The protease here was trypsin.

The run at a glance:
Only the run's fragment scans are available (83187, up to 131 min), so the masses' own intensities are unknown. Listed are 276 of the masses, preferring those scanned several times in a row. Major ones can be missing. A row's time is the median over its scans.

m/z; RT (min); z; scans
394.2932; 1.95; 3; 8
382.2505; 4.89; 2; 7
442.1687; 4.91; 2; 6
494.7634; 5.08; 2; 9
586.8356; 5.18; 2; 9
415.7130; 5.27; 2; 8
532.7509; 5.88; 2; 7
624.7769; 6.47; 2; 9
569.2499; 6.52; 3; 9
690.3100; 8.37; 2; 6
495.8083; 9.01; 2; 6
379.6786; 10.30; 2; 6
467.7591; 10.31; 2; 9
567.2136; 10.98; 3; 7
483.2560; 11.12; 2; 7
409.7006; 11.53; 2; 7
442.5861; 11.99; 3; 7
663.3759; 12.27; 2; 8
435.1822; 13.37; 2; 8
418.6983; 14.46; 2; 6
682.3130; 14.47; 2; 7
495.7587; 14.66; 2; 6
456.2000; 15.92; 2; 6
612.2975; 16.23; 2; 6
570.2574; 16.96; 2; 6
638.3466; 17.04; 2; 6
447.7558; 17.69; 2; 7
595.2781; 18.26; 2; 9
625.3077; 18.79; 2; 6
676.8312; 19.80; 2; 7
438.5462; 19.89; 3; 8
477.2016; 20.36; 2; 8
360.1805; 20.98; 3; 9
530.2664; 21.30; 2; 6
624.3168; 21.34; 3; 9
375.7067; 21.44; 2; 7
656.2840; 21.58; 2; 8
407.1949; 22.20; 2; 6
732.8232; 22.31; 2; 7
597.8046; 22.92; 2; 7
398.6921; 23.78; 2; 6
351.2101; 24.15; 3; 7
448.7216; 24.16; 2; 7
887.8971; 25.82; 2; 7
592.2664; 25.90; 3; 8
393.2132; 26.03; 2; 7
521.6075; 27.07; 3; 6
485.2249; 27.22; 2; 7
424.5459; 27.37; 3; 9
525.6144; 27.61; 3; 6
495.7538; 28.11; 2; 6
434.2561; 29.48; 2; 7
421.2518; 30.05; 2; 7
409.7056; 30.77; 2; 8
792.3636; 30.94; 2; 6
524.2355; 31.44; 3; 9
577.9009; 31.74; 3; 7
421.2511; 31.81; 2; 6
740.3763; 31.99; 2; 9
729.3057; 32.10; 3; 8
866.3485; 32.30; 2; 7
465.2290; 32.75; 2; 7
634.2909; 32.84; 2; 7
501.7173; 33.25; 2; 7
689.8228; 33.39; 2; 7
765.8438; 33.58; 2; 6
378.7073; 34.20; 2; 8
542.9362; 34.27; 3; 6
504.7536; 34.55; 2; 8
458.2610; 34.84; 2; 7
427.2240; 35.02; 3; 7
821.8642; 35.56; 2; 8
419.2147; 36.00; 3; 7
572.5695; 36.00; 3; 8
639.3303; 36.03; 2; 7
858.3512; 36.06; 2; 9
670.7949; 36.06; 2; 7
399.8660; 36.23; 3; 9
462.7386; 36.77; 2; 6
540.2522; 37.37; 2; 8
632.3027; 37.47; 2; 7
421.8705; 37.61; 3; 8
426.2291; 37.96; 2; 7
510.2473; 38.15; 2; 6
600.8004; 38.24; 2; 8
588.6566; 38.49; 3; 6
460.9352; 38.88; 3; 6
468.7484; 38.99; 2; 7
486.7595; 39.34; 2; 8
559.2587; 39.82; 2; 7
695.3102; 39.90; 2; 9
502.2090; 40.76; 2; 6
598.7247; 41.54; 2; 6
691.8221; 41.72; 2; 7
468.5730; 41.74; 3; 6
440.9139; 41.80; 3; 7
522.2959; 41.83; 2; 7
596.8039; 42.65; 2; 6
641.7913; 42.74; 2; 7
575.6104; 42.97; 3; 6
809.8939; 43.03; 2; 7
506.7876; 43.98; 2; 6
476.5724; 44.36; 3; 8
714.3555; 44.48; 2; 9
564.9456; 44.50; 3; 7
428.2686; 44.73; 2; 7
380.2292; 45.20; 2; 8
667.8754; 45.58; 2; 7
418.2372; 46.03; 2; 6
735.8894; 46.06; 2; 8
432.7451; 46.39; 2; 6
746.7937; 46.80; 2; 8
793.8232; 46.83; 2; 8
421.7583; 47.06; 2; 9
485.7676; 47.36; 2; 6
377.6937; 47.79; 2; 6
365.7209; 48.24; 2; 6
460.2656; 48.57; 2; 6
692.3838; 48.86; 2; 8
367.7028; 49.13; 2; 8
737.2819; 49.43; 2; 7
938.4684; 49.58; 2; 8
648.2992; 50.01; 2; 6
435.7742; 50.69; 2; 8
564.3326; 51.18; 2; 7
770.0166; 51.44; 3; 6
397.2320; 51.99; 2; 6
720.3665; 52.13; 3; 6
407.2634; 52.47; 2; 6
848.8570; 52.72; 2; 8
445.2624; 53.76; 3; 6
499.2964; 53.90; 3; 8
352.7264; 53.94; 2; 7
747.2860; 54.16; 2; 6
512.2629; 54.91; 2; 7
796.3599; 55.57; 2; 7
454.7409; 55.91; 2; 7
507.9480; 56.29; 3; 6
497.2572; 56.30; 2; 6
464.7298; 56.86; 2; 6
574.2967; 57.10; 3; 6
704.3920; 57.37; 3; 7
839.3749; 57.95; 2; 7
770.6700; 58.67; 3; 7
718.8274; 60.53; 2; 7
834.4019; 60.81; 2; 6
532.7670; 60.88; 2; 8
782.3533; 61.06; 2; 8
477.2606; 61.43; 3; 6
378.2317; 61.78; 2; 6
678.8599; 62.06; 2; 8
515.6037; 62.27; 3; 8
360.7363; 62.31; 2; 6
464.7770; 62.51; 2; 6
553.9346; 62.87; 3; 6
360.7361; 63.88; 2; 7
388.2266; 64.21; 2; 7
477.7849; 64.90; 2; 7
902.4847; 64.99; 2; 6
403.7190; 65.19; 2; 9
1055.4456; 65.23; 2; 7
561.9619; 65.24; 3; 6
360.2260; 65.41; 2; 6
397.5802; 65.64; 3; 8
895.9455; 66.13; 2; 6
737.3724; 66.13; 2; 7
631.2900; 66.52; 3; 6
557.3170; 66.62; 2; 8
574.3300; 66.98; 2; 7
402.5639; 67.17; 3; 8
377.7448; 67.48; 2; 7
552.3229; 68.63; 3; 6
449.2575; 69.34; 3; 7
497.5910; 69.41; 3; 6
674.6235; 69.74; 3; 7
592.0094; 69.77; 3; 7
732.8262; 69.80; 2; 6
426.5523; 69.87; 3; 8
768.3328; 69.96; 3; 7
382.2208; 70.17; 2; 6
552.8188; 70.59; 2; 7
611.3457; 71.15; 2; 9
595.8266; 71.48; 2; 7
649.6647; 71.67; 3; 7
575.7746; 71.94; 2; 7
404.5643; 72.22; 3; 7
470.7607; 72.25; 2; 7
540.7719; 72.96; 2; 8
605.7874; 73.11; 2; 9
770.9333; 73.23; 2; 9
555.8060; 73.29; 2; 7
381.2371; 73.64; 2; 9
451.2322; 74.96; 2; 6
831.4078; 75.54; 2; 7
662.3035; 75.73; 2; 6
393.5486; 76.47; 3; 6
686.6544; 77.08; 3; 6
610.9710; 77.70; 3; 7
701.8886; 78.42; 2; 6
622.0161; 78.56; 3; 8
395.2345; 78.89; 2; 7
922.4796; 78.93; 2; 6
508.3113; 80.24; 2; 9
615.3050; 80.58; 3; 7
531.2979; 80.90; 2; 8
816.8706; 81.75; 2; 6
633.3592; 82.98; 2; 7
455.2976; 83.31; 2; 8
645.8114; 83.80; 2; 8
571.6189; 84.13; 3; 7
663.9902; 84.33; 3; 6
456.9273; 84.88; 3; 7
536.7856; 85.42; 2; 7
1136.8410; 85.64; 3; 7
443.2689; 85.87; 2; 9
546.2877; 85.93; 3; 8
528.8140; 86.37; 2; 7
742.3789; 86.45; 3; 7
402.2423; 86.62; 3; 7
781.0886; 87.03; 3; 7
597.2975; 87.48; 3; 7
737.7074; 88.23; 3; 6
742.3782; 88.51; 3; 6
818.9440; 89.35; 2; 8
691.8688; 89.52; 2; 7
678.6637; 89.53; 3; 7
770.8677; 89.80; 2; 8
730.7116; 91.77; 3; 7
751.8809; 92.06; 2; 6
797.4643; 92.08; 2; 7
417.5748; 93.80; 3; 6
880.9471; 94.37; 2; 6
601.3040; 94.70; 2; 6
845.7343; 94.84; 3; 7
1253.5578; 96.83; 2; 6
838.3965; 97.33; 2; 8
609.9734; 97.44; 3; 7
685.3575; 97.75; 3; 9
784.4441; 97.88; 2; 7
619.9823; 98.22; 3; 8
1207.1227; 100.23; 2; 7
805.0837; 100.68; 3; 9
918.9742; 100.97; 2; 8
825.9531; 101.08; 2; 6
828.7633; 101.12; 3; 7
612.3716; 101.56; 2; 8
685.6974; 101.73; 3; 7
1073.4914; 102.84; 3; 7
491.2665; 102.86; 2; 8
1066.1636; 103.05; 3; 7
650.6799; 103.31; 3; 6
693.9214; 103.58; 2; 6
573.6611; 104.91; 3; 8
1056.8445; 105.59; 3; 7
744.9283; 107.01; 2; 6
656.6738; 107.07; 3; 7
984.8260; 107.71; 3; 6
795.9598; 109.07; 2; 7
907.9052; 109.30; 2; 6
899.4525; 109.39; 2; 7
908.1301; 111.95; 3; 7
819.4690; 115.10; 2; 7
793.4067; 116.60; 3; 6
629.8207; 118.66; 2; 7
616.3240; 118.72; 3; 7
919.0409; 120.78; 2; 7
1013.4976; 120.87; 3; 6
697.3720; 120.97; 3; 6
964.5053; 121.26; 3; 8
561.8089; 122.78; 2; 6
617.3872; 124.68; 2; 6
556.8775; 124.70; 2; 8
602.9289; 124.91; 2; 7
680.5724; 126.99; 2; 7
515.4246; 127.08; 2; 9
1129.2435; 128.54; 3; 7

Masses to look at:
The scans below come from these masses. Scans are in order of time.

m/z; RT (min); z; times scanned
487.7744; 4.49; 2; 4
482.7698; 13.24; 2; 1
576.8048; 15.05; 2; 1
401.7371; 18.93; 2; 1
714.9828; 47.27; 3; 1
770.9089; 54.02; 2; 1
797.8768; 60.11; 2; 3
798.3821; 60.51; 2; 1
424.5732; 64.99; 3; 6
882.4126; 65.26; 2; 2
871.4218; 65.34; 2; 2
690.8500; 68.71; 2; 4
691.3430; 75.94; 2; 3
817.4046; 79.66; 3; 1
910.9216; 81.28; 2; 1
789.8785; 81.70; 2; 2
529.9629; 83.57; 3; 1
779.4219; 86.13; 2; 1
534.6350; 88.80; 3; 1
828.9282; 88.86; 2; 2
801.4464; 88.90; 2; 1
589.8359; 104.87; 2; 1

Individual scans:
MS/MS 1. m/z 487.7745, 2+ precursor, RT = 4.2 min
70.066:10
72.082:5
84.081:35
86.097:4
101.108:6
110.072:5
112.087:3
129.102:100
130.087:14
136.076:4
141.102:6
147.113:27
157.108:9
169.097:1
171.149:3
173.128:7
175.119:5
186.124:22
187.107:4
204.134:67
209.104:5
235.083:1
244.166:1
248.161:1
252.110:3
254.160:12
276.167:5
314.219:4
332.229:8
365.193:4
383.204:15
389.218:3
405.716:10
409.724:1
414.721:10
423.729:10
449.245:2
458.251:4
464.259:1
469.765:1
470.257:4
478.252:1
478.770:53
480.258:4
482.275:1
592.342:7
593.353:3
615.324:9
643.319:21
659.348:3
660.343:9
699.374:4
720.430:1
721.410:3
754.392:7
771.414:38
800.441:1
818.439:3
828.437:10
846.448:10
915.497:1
Marked peaks: 147.113 is y1 +K; 204.134 is y2 +G; 332.229 is y3 +K; 592.342 is y5 +PY; 818.439 is y7 +PE; 409.724 is y7^2; 254.160 is b2 +RP; 383.204 is b3 +E; 480.258 is b4 +P; 643.319 is b5 +Y; 771.414 is b6 +K; 828.437 is b7 +G; 414.721 is b7^2; 129.102 is y1-H2O; 130.087 is y1-NH3; 186.124 is y2-H2O; 187.107 is y2-NH3; 314.219 is y3-H2O; 365.193 is b3-H2O; 754.392 is b6-NH3; 405.716 is b7-H2O^2; 615.324 is a5; 800.441 is a7; 478.770 is p-H2O^2; 389.218 is int. PYK; 70.066 is imm(P); 84.081 is imm(K-NH3); 101.108 is imm(K); 112.087 is imm(R-NH3); 136.076 is imm(Y)
ID: RPEPYKGK [99%]

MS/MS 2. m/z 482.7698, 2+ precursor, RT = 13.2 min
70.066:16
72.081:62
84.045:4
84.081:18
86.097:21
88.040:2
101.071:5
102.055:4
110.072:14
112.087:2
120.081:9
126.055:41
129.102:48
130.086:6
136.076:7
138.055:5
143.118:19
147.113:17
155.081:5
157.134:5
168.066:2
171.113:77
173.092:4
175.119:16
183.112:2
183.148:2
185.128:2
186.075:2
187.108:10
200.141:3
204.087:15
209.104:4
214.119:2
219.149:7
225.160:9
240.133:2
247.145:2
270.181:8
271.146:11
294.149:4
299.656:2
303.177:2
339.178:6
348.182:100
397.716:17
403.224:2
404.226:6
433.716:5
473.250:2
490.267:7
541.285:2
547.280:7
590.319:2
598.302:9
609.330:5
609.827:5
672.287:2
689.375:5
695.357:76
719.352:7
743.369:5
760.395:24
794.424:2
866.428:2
Marked peaks: 175.119 is y1 +R; 303.177 is y2 +Q; 404.226 is y3 +T; 541.285 is y4 +H; 271.146 is y4^2; 598.302 is y5 +G; 299.656 is y5^2; 695.357 is y6 +P; 348.182 is y6^2; 794.424 is y7 +V; 397.716 is y7^2; 171.113 is b2 +VA; 270.181 is b3 +V; 339.178 is y6-H2O^2; 143.118 is a2; 155.081 is int. PG; 70.066 is imm(P); 72.081 is imm(V); 84.045 is imm(Q-NH3); 101.071 is imm(Q); 110.072 is imm(H); 112.087 is imm(R-NH3)
ID: VAVPGHTQR [99%]

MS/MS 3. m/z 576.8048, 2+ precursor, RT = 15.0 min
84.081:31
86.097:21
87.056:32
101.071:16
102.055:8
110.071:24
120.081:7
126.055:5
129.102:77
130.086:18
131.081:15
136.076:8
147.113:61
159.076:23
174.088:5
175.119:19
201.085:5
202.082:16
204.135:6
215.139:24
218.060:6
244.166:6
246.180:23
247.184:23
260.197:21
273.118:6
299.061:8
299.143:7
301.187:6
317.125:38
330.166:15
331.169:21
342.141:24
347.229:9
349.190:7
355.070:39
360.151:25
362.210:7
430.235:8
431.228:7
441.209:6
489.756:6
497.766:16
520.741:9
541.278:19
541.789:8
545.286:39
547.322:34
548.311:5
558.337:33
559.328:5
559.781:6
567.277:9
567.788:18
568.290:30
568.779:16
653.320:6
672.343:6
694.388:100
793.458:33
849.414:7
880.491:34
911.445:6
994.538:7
Marked peaks: 147.113 is y1 +K; 547.322 is y5; 694.388 is y6 +F; 793.458 is y7 +V; 880.491 is y8 +S; 994.538 is y9 +N; 497.766 is y9^2; 541.278 is y10^2 +S; 159.076 is b2 +AS; 273.118 is b3 +N; 360.151 is b4 +S; 129.102 is y1-H2O; 130.086 is y1-NH3; 342.141 is b4-H2O; 441.209 is b5-H2O; 131.081 is a2; 568.290 is p-NH3^2; 174.088 is int. SN-CO; 202.082 is int. SN; 84.081 is imm(K-NH3); 87.056 is imm(N); 120.081 is imm(F)
ID: ASNSVFGNTKK [99%]

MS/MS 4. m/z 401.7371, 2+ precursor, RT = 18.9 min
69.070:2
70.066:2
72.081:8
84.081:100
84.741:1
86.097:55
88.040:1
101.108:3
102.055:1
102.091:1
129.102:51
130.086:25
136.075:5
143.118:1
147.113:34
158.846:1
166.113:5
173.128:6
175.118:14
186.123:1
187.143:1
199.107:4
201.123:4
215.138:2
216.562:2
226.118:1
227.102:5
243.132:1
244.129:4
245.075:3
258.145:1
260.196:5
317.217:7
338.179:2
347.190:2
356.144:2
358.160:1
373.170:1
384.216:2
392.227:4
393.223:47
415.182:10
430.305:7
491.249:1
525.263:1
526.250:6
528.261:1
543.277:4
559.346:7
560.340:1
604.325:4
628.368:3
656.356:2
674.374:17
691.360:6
Marked peaks: 147.113 is y1 +K; 260.196 is y2 +I; 317.217 is y3 +G; 430.305 is y4 +L; 559.346 is y5 +E; 674.374 is y6 +D; 244.129 is b2 +KD; 373.170 is b3 +E; 543.277 is b5 +LG; 656.356 is b6 +I; 129.102 is y1-H2O; 130.086 is y1-NH3; 226.118 is b2-H2O; 227.102 is b2-NH3; 356.144 is b3-NH3; 525.263 is b5-H2O; 526.250 is b5-NH3; 101.108 is a1; 628.368 is a6; 393.223 is p-NH3^2; 215.138 is int. EL-CO; 243.132 is int. EL; 245.075 is int. DE; 358.160 is int. DEL; 415.182 is int. DELG; 84.081 is imm(K-NH3); 86.097 is imm(L/I); 88.040 is imm(D); 102.055 is imm(E)
ID: KDELGIK [99%]

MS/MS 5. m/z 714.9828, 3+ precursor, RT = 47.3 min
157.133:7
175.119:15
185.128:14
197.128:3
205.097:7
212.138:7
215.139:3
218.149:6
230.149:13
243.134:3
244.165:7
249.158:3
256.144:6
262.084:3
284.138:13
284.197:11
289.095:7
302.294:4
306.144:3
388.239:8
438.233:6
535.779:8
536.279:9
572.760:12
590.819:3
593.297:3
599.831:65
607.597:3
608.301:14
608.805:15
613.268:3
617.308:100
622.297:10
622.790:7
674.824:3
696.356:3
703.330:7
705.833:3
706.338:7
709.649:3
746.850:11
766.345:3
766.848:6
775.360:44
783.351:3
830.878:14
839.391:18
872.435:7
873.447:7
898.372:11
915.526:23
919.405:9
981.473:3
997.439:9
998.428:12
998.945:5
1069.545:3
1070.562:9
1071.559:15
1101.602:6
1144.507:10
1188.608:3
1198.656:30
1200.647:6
Marked peaks: 175.119 is y1 +R; 388.239 is y3 +GR; 617.308 is y10^2; 674.824 is y11^2 +D; 703.330 is y12^2 +G; 746.850 is y13^2 +S; 775.360 is y14^2 +G; 839.391 is y15^2 +Q; 919.405 is y16^2 +C(cam); 613.268 is y16^3; 998.428 is y18^2 +GT; 205.097 is b2 +FG; 306.144 is b3 +T; 243.134 is y4-H2O^2; 608.301 is y10-H2O^2; 608.805 is y10-NH3^2; 766.345 is y14-H2O^2; 766.848 is y14-NH3^2; 830.878 is y15-NH3^2; 262.084 is int. TC(cam); 289.095 is int. C(cam)Q
ID: FGTC(cam)QGSGDPHYVSFDGRR [99%]
Another precursor seems to contribute: ALVFVDNHDNQR, 2+, precursor 714.35. Ions: 185.128 is b2; 284.197 is b3; 783.351 is y6; 898.372 is y7; 997.439 is y8; 1144.507 is y9

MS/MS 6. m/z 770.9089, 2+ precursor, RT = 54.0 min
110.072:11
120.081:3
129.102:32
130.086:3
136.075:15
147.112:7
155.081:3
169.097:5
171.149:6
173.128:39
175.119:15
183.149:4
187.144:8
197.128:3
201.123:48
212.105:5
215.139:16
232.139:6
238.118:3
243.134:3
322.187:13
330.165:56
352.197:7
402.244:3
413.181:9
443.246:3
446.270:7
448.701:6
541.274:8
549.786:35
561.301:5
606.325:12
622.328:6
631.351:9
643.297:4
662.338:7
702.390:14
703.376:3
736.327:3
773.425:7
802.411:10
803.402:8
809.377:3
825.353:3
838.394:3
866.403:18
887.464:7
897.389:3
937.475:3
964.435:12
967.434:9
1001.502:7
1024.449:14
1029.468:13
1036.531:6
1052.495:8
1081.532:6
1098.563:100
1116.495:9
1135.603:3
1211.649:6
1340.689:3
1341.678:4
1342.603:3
Marked peaks: 175.119 is y1 +R; 402.244 is y4 +GAV; 631.351 is y6 +TQ; 702.390 is y7 +A; 773.425 is y8 +A; 887.464 is y9 +N; 1001.502 is y10 +N; 1098.563 is y11 +P; 549.786 is y11^2; 1211.649 is y12 +L; 606.325 is y12^2; 1340.689 is y13 +E; 201.123 is b2 +TV; 330.165 is b3 +E; 443.246 is b4 +L; 1081.532 is y11-NH3; 541.274 is y11-NH3^2; 662.338 is y13-NH3^2; 173.128 is a2; 215.139 is int. EL-CO; 243.134 is int. EL
ID: TVELPNNAATQGAVR [99%]

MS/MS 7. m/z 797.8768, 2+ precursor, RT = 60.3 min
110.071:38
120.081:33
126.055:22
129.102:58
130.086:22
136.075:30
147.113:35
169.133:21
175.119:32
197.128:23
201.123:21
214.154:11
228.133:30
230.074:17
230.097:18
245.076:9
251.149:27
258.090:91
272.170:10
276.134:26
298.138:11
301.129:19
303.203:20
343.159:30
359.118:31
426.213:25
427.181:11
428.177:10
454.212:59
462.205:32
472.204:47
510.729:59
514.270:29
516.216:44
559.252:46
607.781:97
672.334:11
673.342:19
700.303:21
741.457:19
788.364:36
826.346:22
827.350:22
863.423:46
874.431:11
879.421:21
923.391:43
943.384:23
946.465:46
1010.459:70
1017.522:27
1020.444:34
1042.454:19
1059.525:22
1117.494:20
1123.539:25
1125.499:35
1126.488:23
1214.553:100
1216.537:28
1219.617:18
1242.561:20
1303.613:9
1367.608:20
Marked peaks: 147.113 is y1 +K; 303.203 is y3 +GV; 863.423 is y8; 1010.459 is y9 +M(ox); 1123.539 is y10 +I; 1367.608 is y12 +DE; 228.133 is b2 +IN; 343.159 is b3 +D; 472.204 is b4 +E; 129.102 is y1-H2O; 130.086 is y1-NH3; 946.465 is y9-CH4SO; 1303.613 is y12-CH4SO
ID: INDEIM(ox)AQTMEGVK [65%]; alternatively INDEIMAQTM(ox)EGVK [35%]

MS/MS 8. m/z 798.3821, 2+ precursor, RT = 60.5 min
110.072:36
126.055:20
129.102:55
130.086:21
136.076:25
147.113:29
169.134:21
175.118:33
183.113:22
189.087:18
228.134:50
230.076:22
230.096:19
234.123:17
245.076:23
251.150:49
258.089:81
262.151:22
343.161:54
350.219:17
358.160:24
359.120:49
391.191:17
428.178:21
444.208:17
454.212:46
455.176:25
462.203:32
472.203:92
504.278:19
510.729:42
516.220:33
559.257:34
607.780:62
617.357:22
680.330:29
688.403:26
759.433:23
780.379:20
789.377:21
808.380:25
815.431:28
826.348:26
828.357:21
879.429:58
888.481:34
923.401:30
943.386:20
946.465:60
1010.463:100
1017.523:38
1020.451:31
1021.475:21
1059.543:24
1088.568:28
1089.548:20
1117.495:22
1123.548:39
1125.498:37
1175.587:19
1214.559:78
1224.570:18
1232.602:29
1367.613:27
Marked peaks: 147.113 is y1 +K; 680.330 is y6; 808.380 is y7 +Q; 879.429 is y8 +A; 1010.463 is y9 +M; 1123.548 is y10 +I; 1367.613 is y12 +DE; 228.134 is b2 +IN; 343.161 is b3 +D; 472.203 is b4 +E; 129.102 is y1-H2O; 130.086 is y1-NH3; 815.431 is y8-CH4SO; 946.465 is y9-CH4SO; 1059.543 is y10-CH4SO; 455.176 is b4-NH3; 444.208 is a4; 358.160 is int. DEI; 359.120 is int. NDE
ID: INDEIMAQTM(ox)EGVK picked at isotope +1 [99%]

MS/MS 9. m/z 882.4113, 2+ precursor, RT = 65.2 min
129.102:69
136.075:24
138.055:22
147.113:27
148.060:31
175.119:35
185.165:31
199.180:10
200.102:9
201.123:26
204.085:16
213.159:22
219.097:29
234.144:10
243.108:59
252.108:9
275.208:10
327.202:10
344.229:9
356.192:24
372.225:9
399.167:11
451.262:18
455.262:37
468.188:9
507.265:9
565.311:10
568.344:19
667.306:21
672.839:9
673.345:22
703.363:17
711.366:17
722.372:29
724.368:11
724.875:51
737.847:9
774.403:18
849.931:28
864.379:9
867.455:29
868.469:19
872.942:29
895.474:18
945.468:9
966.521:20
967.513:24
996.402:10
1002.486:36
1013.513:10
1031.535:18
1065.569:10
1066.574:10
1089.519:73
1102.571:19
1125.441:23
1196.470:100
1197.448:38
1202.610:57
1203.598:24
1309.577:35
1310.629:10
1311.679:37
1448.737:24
Marked peaks: 148.060 is y1 +E; 219.097 is y2 +A; 1125.441 is y12; 1196.470 is y13 +A; 1309.577 is y14 +I; 213.159 is b2 +VL; 327.202 is b3 +N; 455.262 is b4 +Q; 568.344 is b5 +I; 1089.519 is b10; 185.165 is a2; 356.192 is int. LNQ
ID: VLNQIAEQNGGADAAAAE with a sodium ion in place of a proton (+21.982 Da); the site is not settled [40%]; alternatively other [60%]

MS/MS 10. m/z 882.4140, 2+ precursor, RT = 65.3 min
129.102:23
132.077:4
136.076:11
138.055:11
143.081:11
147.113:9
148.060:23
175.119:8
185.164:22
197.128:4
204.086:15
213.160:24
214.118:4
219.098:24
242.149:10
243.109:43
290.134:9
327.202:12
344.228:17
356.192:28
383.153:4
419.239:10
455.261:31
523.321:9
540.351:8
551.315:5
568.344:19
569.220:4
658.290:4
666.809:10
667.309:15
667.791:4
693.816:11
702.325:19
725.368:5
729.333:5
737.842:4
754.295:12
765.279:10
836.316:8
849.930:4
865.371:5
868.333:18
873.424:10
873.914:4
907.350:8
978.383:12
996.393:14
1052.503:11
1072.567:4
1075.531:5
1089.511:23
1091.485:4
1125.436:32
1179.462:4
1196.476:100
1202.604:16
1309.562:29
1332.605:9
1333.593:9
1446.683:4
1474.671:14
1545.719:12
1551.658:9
Marked peaks: 148.060 is y1 +E; 219.098 is y2 +A; 290.134 is y3 +A; 569.220 is y6 +D(na)AA; 754.295 is y9 +GGA; 868.333 is y10 +N; 996.393 is y11 +Q; 1125.436 is y12 +E; 1196.476 is y13 +A; 1309.562 is y14 +I; 1551.658 is y16 +NQ; 213.160 is b2 +VL; 327.202 is b3 +N; 455.261 is b4 +Q; 568.344 is b5 +I; 1332.605 is b13; 1474.671 is b15 +AA; 1545.719 is b16 +A; 978.383 is y11-H2O; 1179.462 is y13-NH3; 551.315 is b5-NH3; 185.164 is a2; 540.351 is a5; 1446.683 is a15; 143.081 is int. AA; 214.118 is int. AAA; 242.149 is int. QI; 243.109 is int. NQ; 356.192 is int. LNQ
ID: VLNQIAEQNGGADAAAAE, carrying a sodium ion in place of a proton (+21.982 Da) at an undetermined site [90%]

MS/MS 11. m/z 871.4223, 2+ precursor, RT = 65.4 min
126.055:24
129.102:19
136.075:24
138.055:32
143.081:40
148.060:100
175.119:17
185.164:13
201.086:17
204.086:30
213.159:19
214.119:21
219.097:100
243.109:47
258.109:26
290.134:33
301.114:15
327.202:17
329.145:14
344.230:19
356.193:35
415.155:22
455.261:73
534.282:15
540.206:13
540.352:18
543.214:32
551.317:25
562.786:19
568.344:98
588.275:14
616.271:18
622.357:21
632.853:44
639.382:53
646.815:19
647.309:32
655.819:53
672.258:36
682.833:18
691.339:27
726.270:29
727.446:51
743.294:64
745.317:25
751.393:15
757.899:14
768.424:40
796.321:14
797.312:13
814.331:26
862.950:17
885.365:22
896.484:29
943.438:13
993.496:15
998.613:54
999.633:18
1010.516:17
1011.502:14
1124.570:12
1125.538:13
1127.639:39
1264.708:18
Against scan 10, the neutral mass is about 21.98 Da lighter. The peaks in common include that scan's b2, b3, b4, b5, y1, y2 and y3.
Marked peaks: 148.060 is y1 +E; 219.097 is y2 +A; 290.134 is y3 +A; 213.159 is b2 +VL; 327.202 is b3 +N; 455.261 is b4 +Q; 568.344 is b5 +I; 639.382 is b6 +A; 768.424 is b7 +E; 896.484 is b8 +Q; 1010.516 is b9 +N; 1124.570 is b11 +GG; 201.086 is y2-H2O; 551.317 is b5-NH3; 622.357 is b6-NH3; 751.393 is b7-NH3; 993.496 is b9-NH3; 185.164 is a2; 540.352 is a5; 214.119 is int. AAA; 258.109 is int. ADA; 301.114 is int. GGAD; 329.145 is int. AEQ; 356.193 is int. LNQ
ID: VLNQIAEQNGGADAAAAE [99%]

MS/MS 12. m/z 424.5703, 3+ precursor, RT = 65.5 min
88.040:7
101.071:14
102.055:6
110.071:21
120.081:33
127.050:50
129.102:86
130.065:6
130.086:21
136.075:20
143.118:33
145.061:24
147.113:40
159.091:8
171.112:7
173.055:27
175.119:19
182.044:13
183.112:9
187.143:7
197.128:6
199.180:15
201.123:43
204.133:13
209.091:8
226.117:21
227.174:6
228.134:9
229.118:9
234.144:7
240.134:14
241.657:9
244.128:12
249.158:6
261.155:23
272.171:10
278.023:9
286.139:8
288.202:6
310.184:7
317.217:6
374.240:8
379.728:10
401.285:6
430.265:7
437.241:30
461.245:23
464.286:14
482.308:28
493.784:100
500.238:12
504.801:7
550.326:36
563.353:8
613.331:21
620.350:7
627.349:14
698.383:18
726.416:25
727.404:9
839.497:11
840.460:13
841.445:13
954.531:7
Marked peaks: 147.113 is y1 +K; 261.155 is y2 +N; 374.240 is y3 +L; 379.728 is y6^2 +RDI; 437.241 is y7^2 +D; 493.784 is y8^2 +L; 550.326 is y9^2 +I; 173.055 is b2 +GD; 286.139 is b3 +I; 129.102 is y1-H2O; 130.086 is y1-NH3; 244.128 is y2-NH3; 145.061 is a2; 88.040 is imm(D)
ID: GDILDRDILNK [99%]

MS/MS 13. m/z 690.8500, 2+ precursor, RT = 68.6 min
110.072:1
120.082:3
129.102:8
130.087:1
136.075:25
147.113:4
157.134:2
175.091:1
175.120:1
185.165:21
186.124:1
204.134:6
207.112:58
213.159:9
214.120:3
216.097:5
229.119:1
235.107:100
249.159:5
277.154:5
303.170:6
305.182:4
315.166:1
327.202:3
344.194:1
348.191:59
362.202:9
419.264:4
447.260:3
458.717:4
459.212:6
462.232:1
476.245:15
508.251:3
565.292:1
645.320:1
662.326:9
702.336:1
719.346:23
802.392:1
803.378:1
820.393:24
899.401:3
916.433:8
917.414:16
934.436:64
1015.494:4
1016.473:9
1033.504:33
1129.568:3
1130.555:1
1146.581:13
Marked peaks: 147.113 is y1 +K; 204.134 is y2 +G; 305.182 is y3 +T; 362.202 is y4 +G; 476.245 is y5 +N; 662.326 is y6 +W; 719.346 is y7 +G; 820.393 is y8 +T; 934.436 is y9 +N; 1033.504 is y10 +V; 1146.581 is y11 +L; 235.107 is b2 +AY; 348.191 is b3 +L; 447.260 is b4 +V; 129.102 is y1-H2O; 130.087 is y1-NH3; 186.124 is y2-H2O; 344.194 is y4-H2O; 916.433 is y9-H2O; 917.414 is y9-NH3; 458.717 is y9-H2O^2; 1015.494 is y10-H2O; 1016.473 is y10-NH3; 508.251 is y10-H2O^2; 1129.568 is y11-NH3; 645.320 is b6-NH3; 207.112 is a2; 419.264 is a4; 185.165 is int. LV-CO; 213.159 is int. LV; 214.120 is int. VN; 216.097 is int. NT; 249.159 is int. YL-CO; 277.154 is int. YL; 315.166 is int. VNT; 327.202 is int. LVN; 136.075 is imm(Y)
ID: AYLVNTGWNGTGK [99%]

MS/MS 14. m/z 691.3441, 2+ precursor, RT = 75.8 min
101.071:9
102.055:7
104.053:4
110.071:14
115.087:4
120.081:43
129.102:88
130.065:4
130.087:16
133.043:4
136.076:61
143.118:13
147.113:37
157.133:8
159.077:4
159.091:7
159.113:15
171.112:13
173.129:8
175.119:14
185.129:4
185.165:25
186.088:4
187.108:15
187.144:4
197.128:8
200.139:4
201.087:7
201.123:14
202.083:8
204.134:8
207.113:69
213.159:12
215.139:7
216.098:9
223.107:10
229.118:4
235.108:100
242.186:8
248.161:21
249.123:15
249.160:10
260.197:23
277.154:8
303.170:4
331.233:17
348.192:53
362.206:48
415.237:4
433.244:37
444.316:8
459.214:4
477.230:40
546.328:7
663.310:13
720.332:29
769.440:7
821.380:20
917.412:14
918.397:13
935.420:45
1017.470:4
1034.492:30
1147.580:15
Relative to scan 13, this peptide measures about 0.99 Da heavier. Shared peaks include that scan's b2, b3, y1, y2 and y4. Shifted by that mass: that scan's y5 to 477.230, y6 to 663.310, y7 to 720.332, y8 to 821.380, y9 to 935.420.
Marked peaks: 147.113 is y1 +K; 204.134 is y2 +G; 362.206 is y4 +GT; 477.230 is y5 +N(deam); 663.310 is y6 +W; 720.332 is y7 +G; 821.380 is y8 +T; 935.420 is y9 +N; 1034.492 is y10 +V; 1147.580 is y11 +L; 235.108 is b2 +AY; 348.192 is b3 +L; 129.102 is y1-H2O; 130.087 is y1-NH3; 187.108 is y2-NH3; 917.412 is y9-H2O; 918.397 is y9-NH3; 1017.470 is y10-NH3; 207.113 is a2; 159.077 is int. TG; 185.165 is int. LV-CO; 213.159 is int. LV; 216.098 is int. NT; 249.160 is int. YL-CO; 277.154 is int. YL; 136.076 is imm(Y); 159.091 is imm(W)
ID: AYLVNTGWN(deam)GTGK [99%]

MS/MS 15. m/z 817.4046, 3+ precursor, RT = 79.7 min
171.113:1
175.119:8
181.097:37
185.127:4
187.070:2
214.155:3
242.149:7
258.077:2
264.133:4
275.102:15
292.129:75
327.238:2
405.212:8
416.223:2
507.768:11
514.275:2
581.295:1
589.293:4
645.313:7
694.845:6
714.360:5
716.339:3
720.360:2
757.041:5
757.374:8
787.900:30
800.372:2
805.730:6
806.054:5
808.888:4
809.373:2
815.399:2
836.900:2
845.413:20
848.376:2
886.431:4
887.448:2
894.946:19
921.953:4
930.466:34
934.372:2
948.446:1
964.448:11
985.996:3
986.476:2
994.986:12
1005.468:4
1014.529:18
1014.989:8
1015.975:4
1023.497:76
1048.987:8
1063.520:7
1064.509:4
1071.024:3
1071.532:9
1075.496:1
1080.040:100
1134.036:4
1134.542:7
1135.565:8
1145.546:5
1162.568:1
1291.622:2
Marked peaks: 175.119 is y1 +R; 815.399 is y6; 886.431 is y7 +A; 1014.529 is y8 +K; 507.768 is y8^2; 714.360 is y12^2; 787.900 is y13^2 +F; 845.413 is y14^2 +D; 894.946 is y15^2 +V; 930.466 is y16^2 +A; 994.986 is y17^2 +E; 1080.040 is y19^2 +LG; 720.360 is y19^3; 292.129 is b2 +YQ; 405.212 is b3 +L; 836.900 is y14-NH3^2; 921.953 is y16-NH3^2; 986.476 is y17-NH3^2; 1014.989 is y18-NH3^2; 1071.024 is y19-H2O^2; 1071.532 is y19-NH3^2; 1135.565 is y20-NH3^2; 275.102 is b2-NH3; 1005.468 is b9-H2O; 264.133 is a2; 171.113 is int. LG; 187.070 is int. GE
ID: YQLGEAVDFANIDKAPEERER [99%]
Another precursor seems to contribute: ALGISPFHEHAEVVFTANDSGPR, 3+, precursor 817.74. Ions: 185.127 is b2; 242.149 is b3; 416.223 is y4; 964.448 is y9; 1063.520 is y10; 1291.622 is y12

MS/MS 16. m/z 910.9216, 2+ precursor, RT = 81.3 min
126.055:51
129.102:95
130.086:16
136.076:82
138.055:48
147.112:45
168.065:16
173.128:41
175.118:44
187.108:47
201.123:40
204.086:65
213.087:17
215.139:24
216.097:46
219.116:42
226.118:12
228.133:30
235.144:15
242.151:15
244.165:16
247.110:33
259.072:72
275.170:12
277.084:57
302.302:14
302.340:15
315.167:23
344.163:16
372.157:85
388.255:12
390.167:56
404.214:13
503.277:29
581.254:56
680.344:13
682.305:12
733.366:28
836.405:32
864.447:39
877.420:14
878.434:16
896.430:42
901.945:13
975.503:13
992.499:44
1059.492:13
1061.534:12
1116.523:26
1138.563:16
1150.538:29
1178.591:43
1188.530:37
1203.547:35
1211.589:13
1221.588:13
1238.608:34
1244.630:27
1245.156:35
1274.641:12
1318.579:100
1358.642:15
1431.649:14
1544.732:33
Marked peaks: 147.112 is y1 +K; 388.255 is y3 +QI; 503.277 is y4 +D; 733.366 is y6 +TE; 896.430 is y7 +Y; 1059.492 is y8 +Y; 1116.523 is y9 +G; 1203.547 is y10 +S; 1318.579 is y11 +D; 1431.649 is y12 +I; 1544.732 is y13 +L; 277.084 is b2 +EM(ox); 390.167 is b3 +L; 129.102 is y1-H2O; 130.086 is y1-NH3; 878.434 is y7-H2O; 213.087 is b2-CH4SO; 259.072 is b2-H2O; 372.157 is b3-H2O; 136.076 is imm(Y)
ID: EM(ox)LIDSGYYTEDQIK [90%]

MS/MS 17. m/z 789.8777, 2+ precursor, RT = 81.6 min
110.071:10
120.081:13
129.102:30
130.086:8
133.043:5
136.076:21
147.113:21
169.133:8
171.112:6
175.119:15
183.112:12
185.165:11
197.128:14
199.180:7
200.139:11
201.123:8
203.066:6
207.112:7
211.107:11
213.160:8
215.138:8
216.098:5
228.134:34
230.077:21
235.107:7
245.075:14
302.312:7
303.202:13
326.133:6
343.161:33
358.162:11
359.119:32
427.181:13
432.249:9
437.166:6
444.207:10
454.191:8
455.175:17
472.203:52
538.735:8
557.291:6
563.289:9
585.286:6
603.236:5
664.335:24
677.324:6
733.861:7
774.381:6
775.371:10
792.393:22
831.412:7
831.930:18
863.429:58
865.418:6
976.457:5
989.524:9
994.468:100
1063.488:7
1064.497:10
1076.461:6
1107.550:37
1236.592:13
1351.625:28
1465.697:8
Marked peaks: 147.113 is y1 +K; 303.202 is y3 +GV; 432.249 is y4 +E; 563.289 is y5 +M; 664.335 is y6 +T; 792.393 is y7 +Q; 863.429 is y8 +A; 994.468 is y9 +M; 1107.550 is y10 +I; 1236.592 is y11 +E; 1351.625 is y12 +D; 228.134 is b2 +IN; 343.161 is b3 +D; 472.203 is b4 +E; 585.286 is b5 +I; 129.102 is y1-H2O; 130.086 is y1-NH3; 774.381 is y7-H2O; 775.371 is y7-NH3; 976.457 is y9-H2O; 211.107 is b2-NH3; 326.133 is b3-NH3; 454.191 is b4-H2O; 455.175 is b4-NH3; 200.139 is a2; 444.207 is a4; 557.291 is a5; 230.077 is int. ND; 245.075 is int. DE; 358.162 is int. DEI; 359.119 is int. NDE
ID: INDEIMAQTMEGVK [99%]

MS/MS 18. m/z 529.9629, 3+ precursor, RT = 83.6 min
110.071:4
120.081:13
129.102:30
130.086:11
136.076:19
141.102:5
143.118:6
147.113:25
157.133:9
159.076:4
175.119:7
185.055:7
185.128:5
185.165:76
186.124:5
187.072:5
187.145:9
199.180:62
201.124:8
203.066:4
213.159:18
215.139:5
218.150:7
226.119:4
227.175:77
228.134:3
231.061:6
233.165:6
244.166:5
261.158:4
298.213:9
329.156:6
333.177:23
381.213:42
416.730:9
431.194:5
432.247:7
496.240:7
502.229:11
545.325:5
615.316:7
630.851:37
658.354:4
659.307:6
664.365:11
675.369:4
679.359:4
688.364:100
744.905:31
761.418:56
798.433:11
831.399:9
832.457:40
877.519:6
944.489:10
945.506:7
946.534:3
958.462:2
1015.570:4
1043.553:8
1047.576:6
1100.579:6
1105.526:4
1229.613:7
Marked peaks: 147.113 is y1 +K; 333.177 is y3 +GE; 432.247 is y4 +V; 545.325 is y5 +L; 1047.576 is y9; 630.851 is y11^2 +GR; 688.364 is y12^2 +D; 744.905 is y13^2 +I; 213.159 is b2 +VI; 1043.553 is b9; 129.102 is y1-H2O; 130.086 is y1-NH3; 679.359 is y12-H2O^2; 185.165 is a2; 329.156 is int. DGR; 136.076 is imm(Y)
ID: VIDGRPLYELVGEK [99%]
Another precursor seems to contribute: LLAPGFEAIK, 2+, precursor 529.82. Ions: 227.175 is b2; 298.213 is b3; 664.365 is y6; 761.418 is y7; 832.457 is y8

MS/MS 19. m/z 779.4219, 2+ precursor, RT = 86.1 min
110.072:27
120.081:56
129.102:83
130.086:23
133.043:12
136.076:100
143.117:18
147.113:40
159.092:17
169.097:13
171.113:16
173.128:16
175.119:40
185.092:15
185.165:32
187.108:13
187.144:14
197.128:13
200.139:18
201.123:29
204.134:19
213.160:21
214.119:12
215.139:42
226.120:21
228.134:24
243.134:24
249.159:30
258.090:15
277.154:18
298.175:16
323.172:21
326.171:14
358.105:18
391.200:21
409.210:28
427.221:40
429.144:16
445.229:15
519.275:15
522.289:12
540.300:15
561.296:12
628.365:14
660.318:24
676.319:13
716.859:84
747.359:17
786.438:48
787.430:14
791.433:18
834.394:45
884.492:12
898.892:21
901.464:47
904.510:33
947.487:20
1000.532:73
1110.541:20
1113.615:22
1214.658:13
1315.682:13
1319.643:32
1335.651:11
Marked peaks: 147.113 is y1 +K; 519.275 is y5; 786.438 is y8 +GPI; 901.464 is y9 +D; 1000.532 is y10 +V; 1113.615 is y11 +I; 1214.658 is y12 +T; 243.134 is b2 +EI; 445.229 is b4 +TT; 129.102 is y1-H2O; 130.086 is y1-NH3; 326.171 is b3-H2O; 427.221 is b4-H2O; 540.300 is b5-H2O; 215.139 is a2; 298.175 is int. PIS
ID: EITTIVDGPISGEVK [99%]

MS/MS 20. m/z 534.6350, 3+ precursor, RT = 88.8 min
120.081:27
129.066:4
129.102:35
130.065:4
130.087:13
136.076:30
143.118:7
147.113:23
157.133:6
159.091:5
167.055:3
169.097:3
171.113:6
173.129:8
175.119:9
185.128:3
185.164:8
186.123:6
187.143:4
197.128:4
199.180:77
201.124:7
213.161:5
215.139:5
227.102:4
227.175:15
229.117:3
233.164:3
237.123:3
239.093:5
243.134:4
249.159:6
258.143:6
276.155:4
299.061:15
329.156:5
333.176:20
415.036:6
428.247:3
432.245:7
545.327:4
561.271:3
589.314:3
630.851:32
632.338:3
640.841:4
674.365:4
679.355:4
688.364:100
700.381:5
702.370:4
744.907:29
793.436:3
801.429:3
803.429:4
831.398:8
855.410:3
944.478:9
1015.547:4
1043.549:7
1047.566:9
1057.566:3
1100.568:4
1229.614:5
Marked peaks: -
ID: not identified

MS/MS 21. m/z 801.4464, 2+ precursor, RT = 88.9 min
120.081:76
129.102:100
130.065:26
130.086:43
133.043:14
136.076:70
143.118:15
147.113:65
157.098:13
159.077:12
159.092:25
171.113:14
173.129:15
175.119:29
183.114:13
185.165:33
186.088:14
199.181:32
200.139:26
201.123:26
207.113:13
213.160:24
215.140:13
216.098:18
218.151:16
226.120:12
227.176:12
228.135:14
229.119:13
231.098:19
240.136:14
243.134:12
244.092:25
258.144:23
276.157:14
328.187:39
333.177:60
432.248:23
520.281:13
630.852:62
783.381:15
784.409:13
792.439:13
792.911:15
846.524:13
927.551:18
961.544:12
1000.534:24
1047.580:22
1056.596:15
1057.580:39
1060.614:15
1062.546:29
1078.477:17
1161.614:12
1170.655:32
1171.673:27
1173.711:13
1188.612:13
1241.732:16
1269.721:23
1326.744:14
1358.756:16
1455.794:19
Relative to scan 18, this peptide measures about 14.01 Da heavier. The peaks in common include scan 18's b2, y1, y3, y4, y9 and y11^2. Shifted by that mass: that scan's b9 to 1057.580.
Marked peaks: 147.113 is y1 +K; 276.157 is y2 +E; 333.177 is y3 +G; 432.248 is y4 +V; 1047.580 is y9; 630.852 is y11^2 +GR; 213.160 is b2 +VI; 1057.580 is b9; 1170.655 is b10 +L; 1269.721 is b11 +V; 1326.744 is b12 +G; 1455.794 is b13 +E; 129.102 is y1-H2O; 130.086 is y1-NH3; 258.144 is y2-H2O; 520.281 is b9-H2O^2; 185.165 is a2; 1241.732 is a11; 792.439 is p-H2O^2; 136.076 is imm(Y)
ID: VID(me)GRPLYELVGEK [80%]; alternatively VIDGR(me)PLYELVGEK [5%]; alternatively other [15%]

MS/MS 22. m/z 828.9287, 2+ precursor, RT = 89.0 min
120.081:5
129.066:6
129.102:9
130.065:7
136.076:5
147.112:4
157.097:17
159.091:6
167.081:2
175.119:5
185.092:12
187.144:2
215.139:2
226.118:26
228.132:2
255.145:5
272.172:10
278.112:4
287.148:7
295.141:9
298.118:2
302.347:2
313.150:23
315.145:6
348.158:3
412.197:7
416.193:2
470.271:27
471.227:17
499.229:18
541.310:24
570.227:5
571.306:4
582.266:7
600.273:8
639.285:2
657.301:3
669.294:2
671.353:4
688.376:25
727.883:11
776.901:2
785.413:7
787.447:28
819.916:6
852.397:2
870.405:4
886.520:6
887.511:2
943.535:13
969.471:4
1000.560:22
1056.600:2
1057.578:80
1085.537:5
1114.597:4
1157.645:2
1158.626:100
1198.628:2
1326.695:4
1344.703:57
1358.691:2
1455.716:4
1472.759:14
Marked peaks: 175.119 is y1 +R; 272.172 is y2 +P; 470.271 is y4 +PT; 541.310 is y5 +A; 688.376 is y6 +F; 787.447 is y7 +V; 886.520 is y8 +V; 943.535 is y9 +G; 1000.560 is y10 +G; 1057.578 is y11 +G; 1158.626 is y12 +T; 1344.703 is y13 +W; 1472.759 is y14 +Q; 785.413 is y15^2 +P; 185.092 is b2 +SP; 313.150 is b3 +Q; 499.229 is b4 +W; 600.273 is b5 +T; 657.301 is b6 +G; 870.405 is b9 +GGV; 969.471 is b10 +V; 255.145 is y2-NH3; 671.353 is y6-NH3; 571.306 is y12-NH3^2; 1326.695 is y13-H2O; 727.883 is y14-H2O^2; 776.901 is y15-NH3^2; 167.081 is b2-H2O; 295.141 is b3-H2O; 582.266 is b5-H2O; 639.285 is b6-H2O; 852.397 is b9-H2O; 157.097 is a2; 819.916 is p-H2O^2; 226.118 is int. PQ; 287.148 is int. QW-CO; 315.145 is int. QW; 412.197 is int. PQW; 416.193 is int. QWT; 120.081 is imm(F); 159.091 is imm(W)
ID: SPQWTGGGVVFAPTPR [99%]

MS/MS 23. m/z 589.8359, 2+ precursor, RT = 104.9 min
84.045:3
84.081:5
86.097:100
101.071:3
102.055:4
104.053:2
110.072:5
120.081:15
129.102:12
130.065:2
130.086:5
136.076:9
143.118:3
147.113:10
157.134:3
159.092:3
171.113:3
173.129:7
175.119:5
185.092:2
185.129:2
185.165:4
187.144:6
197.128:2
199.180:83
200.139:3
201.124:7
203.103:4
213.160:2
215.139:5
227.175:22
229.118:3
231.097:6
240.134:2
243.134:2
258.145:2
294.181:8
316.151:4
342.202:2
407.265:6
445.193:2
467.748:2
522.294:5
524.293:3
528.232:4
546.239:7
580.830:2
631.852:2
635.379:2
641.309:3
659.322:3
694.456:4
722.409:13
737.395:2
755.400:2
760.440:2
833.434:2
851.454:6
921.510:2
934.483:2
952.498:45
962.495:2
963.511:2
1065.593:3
Marked peaks: 147.113 is y1 +K; 294.181 is y2 +F; 407.265 is y3 +I; 522.294 is y4 +D; 635.379 is y5 +L; 722.409 is y6 +S; 851.454 is y7 +E; 952.498 is y8 +T; 1065.593 is y9 +I; 227.175 is b2 +LI; 129.102 is y1-H2O; 130.086 is y1-NH3; 833.434 is y7-H2O; 934.483 is y8-H2O; 467.748 is y8-H2O^2; 524.293 is y9-H2O^2; 199.180 is a2; 580.830 is p-H2O^2; 173.129 is int. SL-CO; 187.144 is int. IT-CO; 197.128 is int. IT-H2O; 201.124 is int. SL; 203.103 is int. TE-CO; 215.139 is int. IT; 229.118 is int. LD; 231.097 is int. TE; 316.151 is int. SLD; 342.202 is int. LDI; 445.193 is int. ESLD; 84.045 is imm(E-H2O); 84.081 is imm(K-NH3); 86.097 is imm(L/I); 102.055 is imm(E); 120.081 is imm(F)
ID: LITESLDIFK [99%]

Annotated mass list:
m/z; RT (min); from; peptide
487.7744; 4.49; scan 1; RPEPYKGK
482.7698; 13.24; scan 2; VAVPGHTQR
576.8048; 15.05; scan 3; ASNSVFGNTKK
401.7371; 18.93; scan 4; KDELGIK
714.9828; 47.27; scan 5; FGTC(cam)QGSGDPHYVSFDGRR
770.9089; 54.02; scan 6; TVELPNNAATQGAVR
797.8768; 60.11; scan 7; INDEIM(ox)AQTMEGVK (site uncertain)
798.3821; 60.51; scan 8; INDEIMAQTM(ox)EGVK picked at isotope +1
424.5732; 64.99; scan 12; GDILDRDILNK
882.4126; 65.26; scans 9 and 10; VLNQIAEQNGGADAAAAE and a sodium ion in place of a proton (+21.982 Da), position not fixed by the fragments
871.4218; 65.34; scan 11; VLNQIAEQNGGADAAAAE
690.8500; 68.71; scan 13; AYLVNTGWNGTGK
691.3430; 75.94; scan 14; AYLVNTGWN(deam)GTGK
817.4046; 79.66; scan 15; YQLGEAVDFANIDKAPEERER
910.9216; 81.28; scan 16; EM(ox)LIDSGYYTEDQIK
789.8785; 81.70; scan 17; INDEIMAQTMEGVK
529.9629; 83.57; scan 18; VIDGRPLYELVGEK
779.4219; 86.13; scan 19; EITTIVDGPISGEVK
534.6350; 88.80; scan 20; unassigned
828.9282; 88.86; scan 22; SPQWTGGGVVFAPTPR
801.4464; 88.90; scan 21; VID(me)GRPLYELVGEK (site uncertain)
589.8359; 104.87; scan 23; LITESLDIFK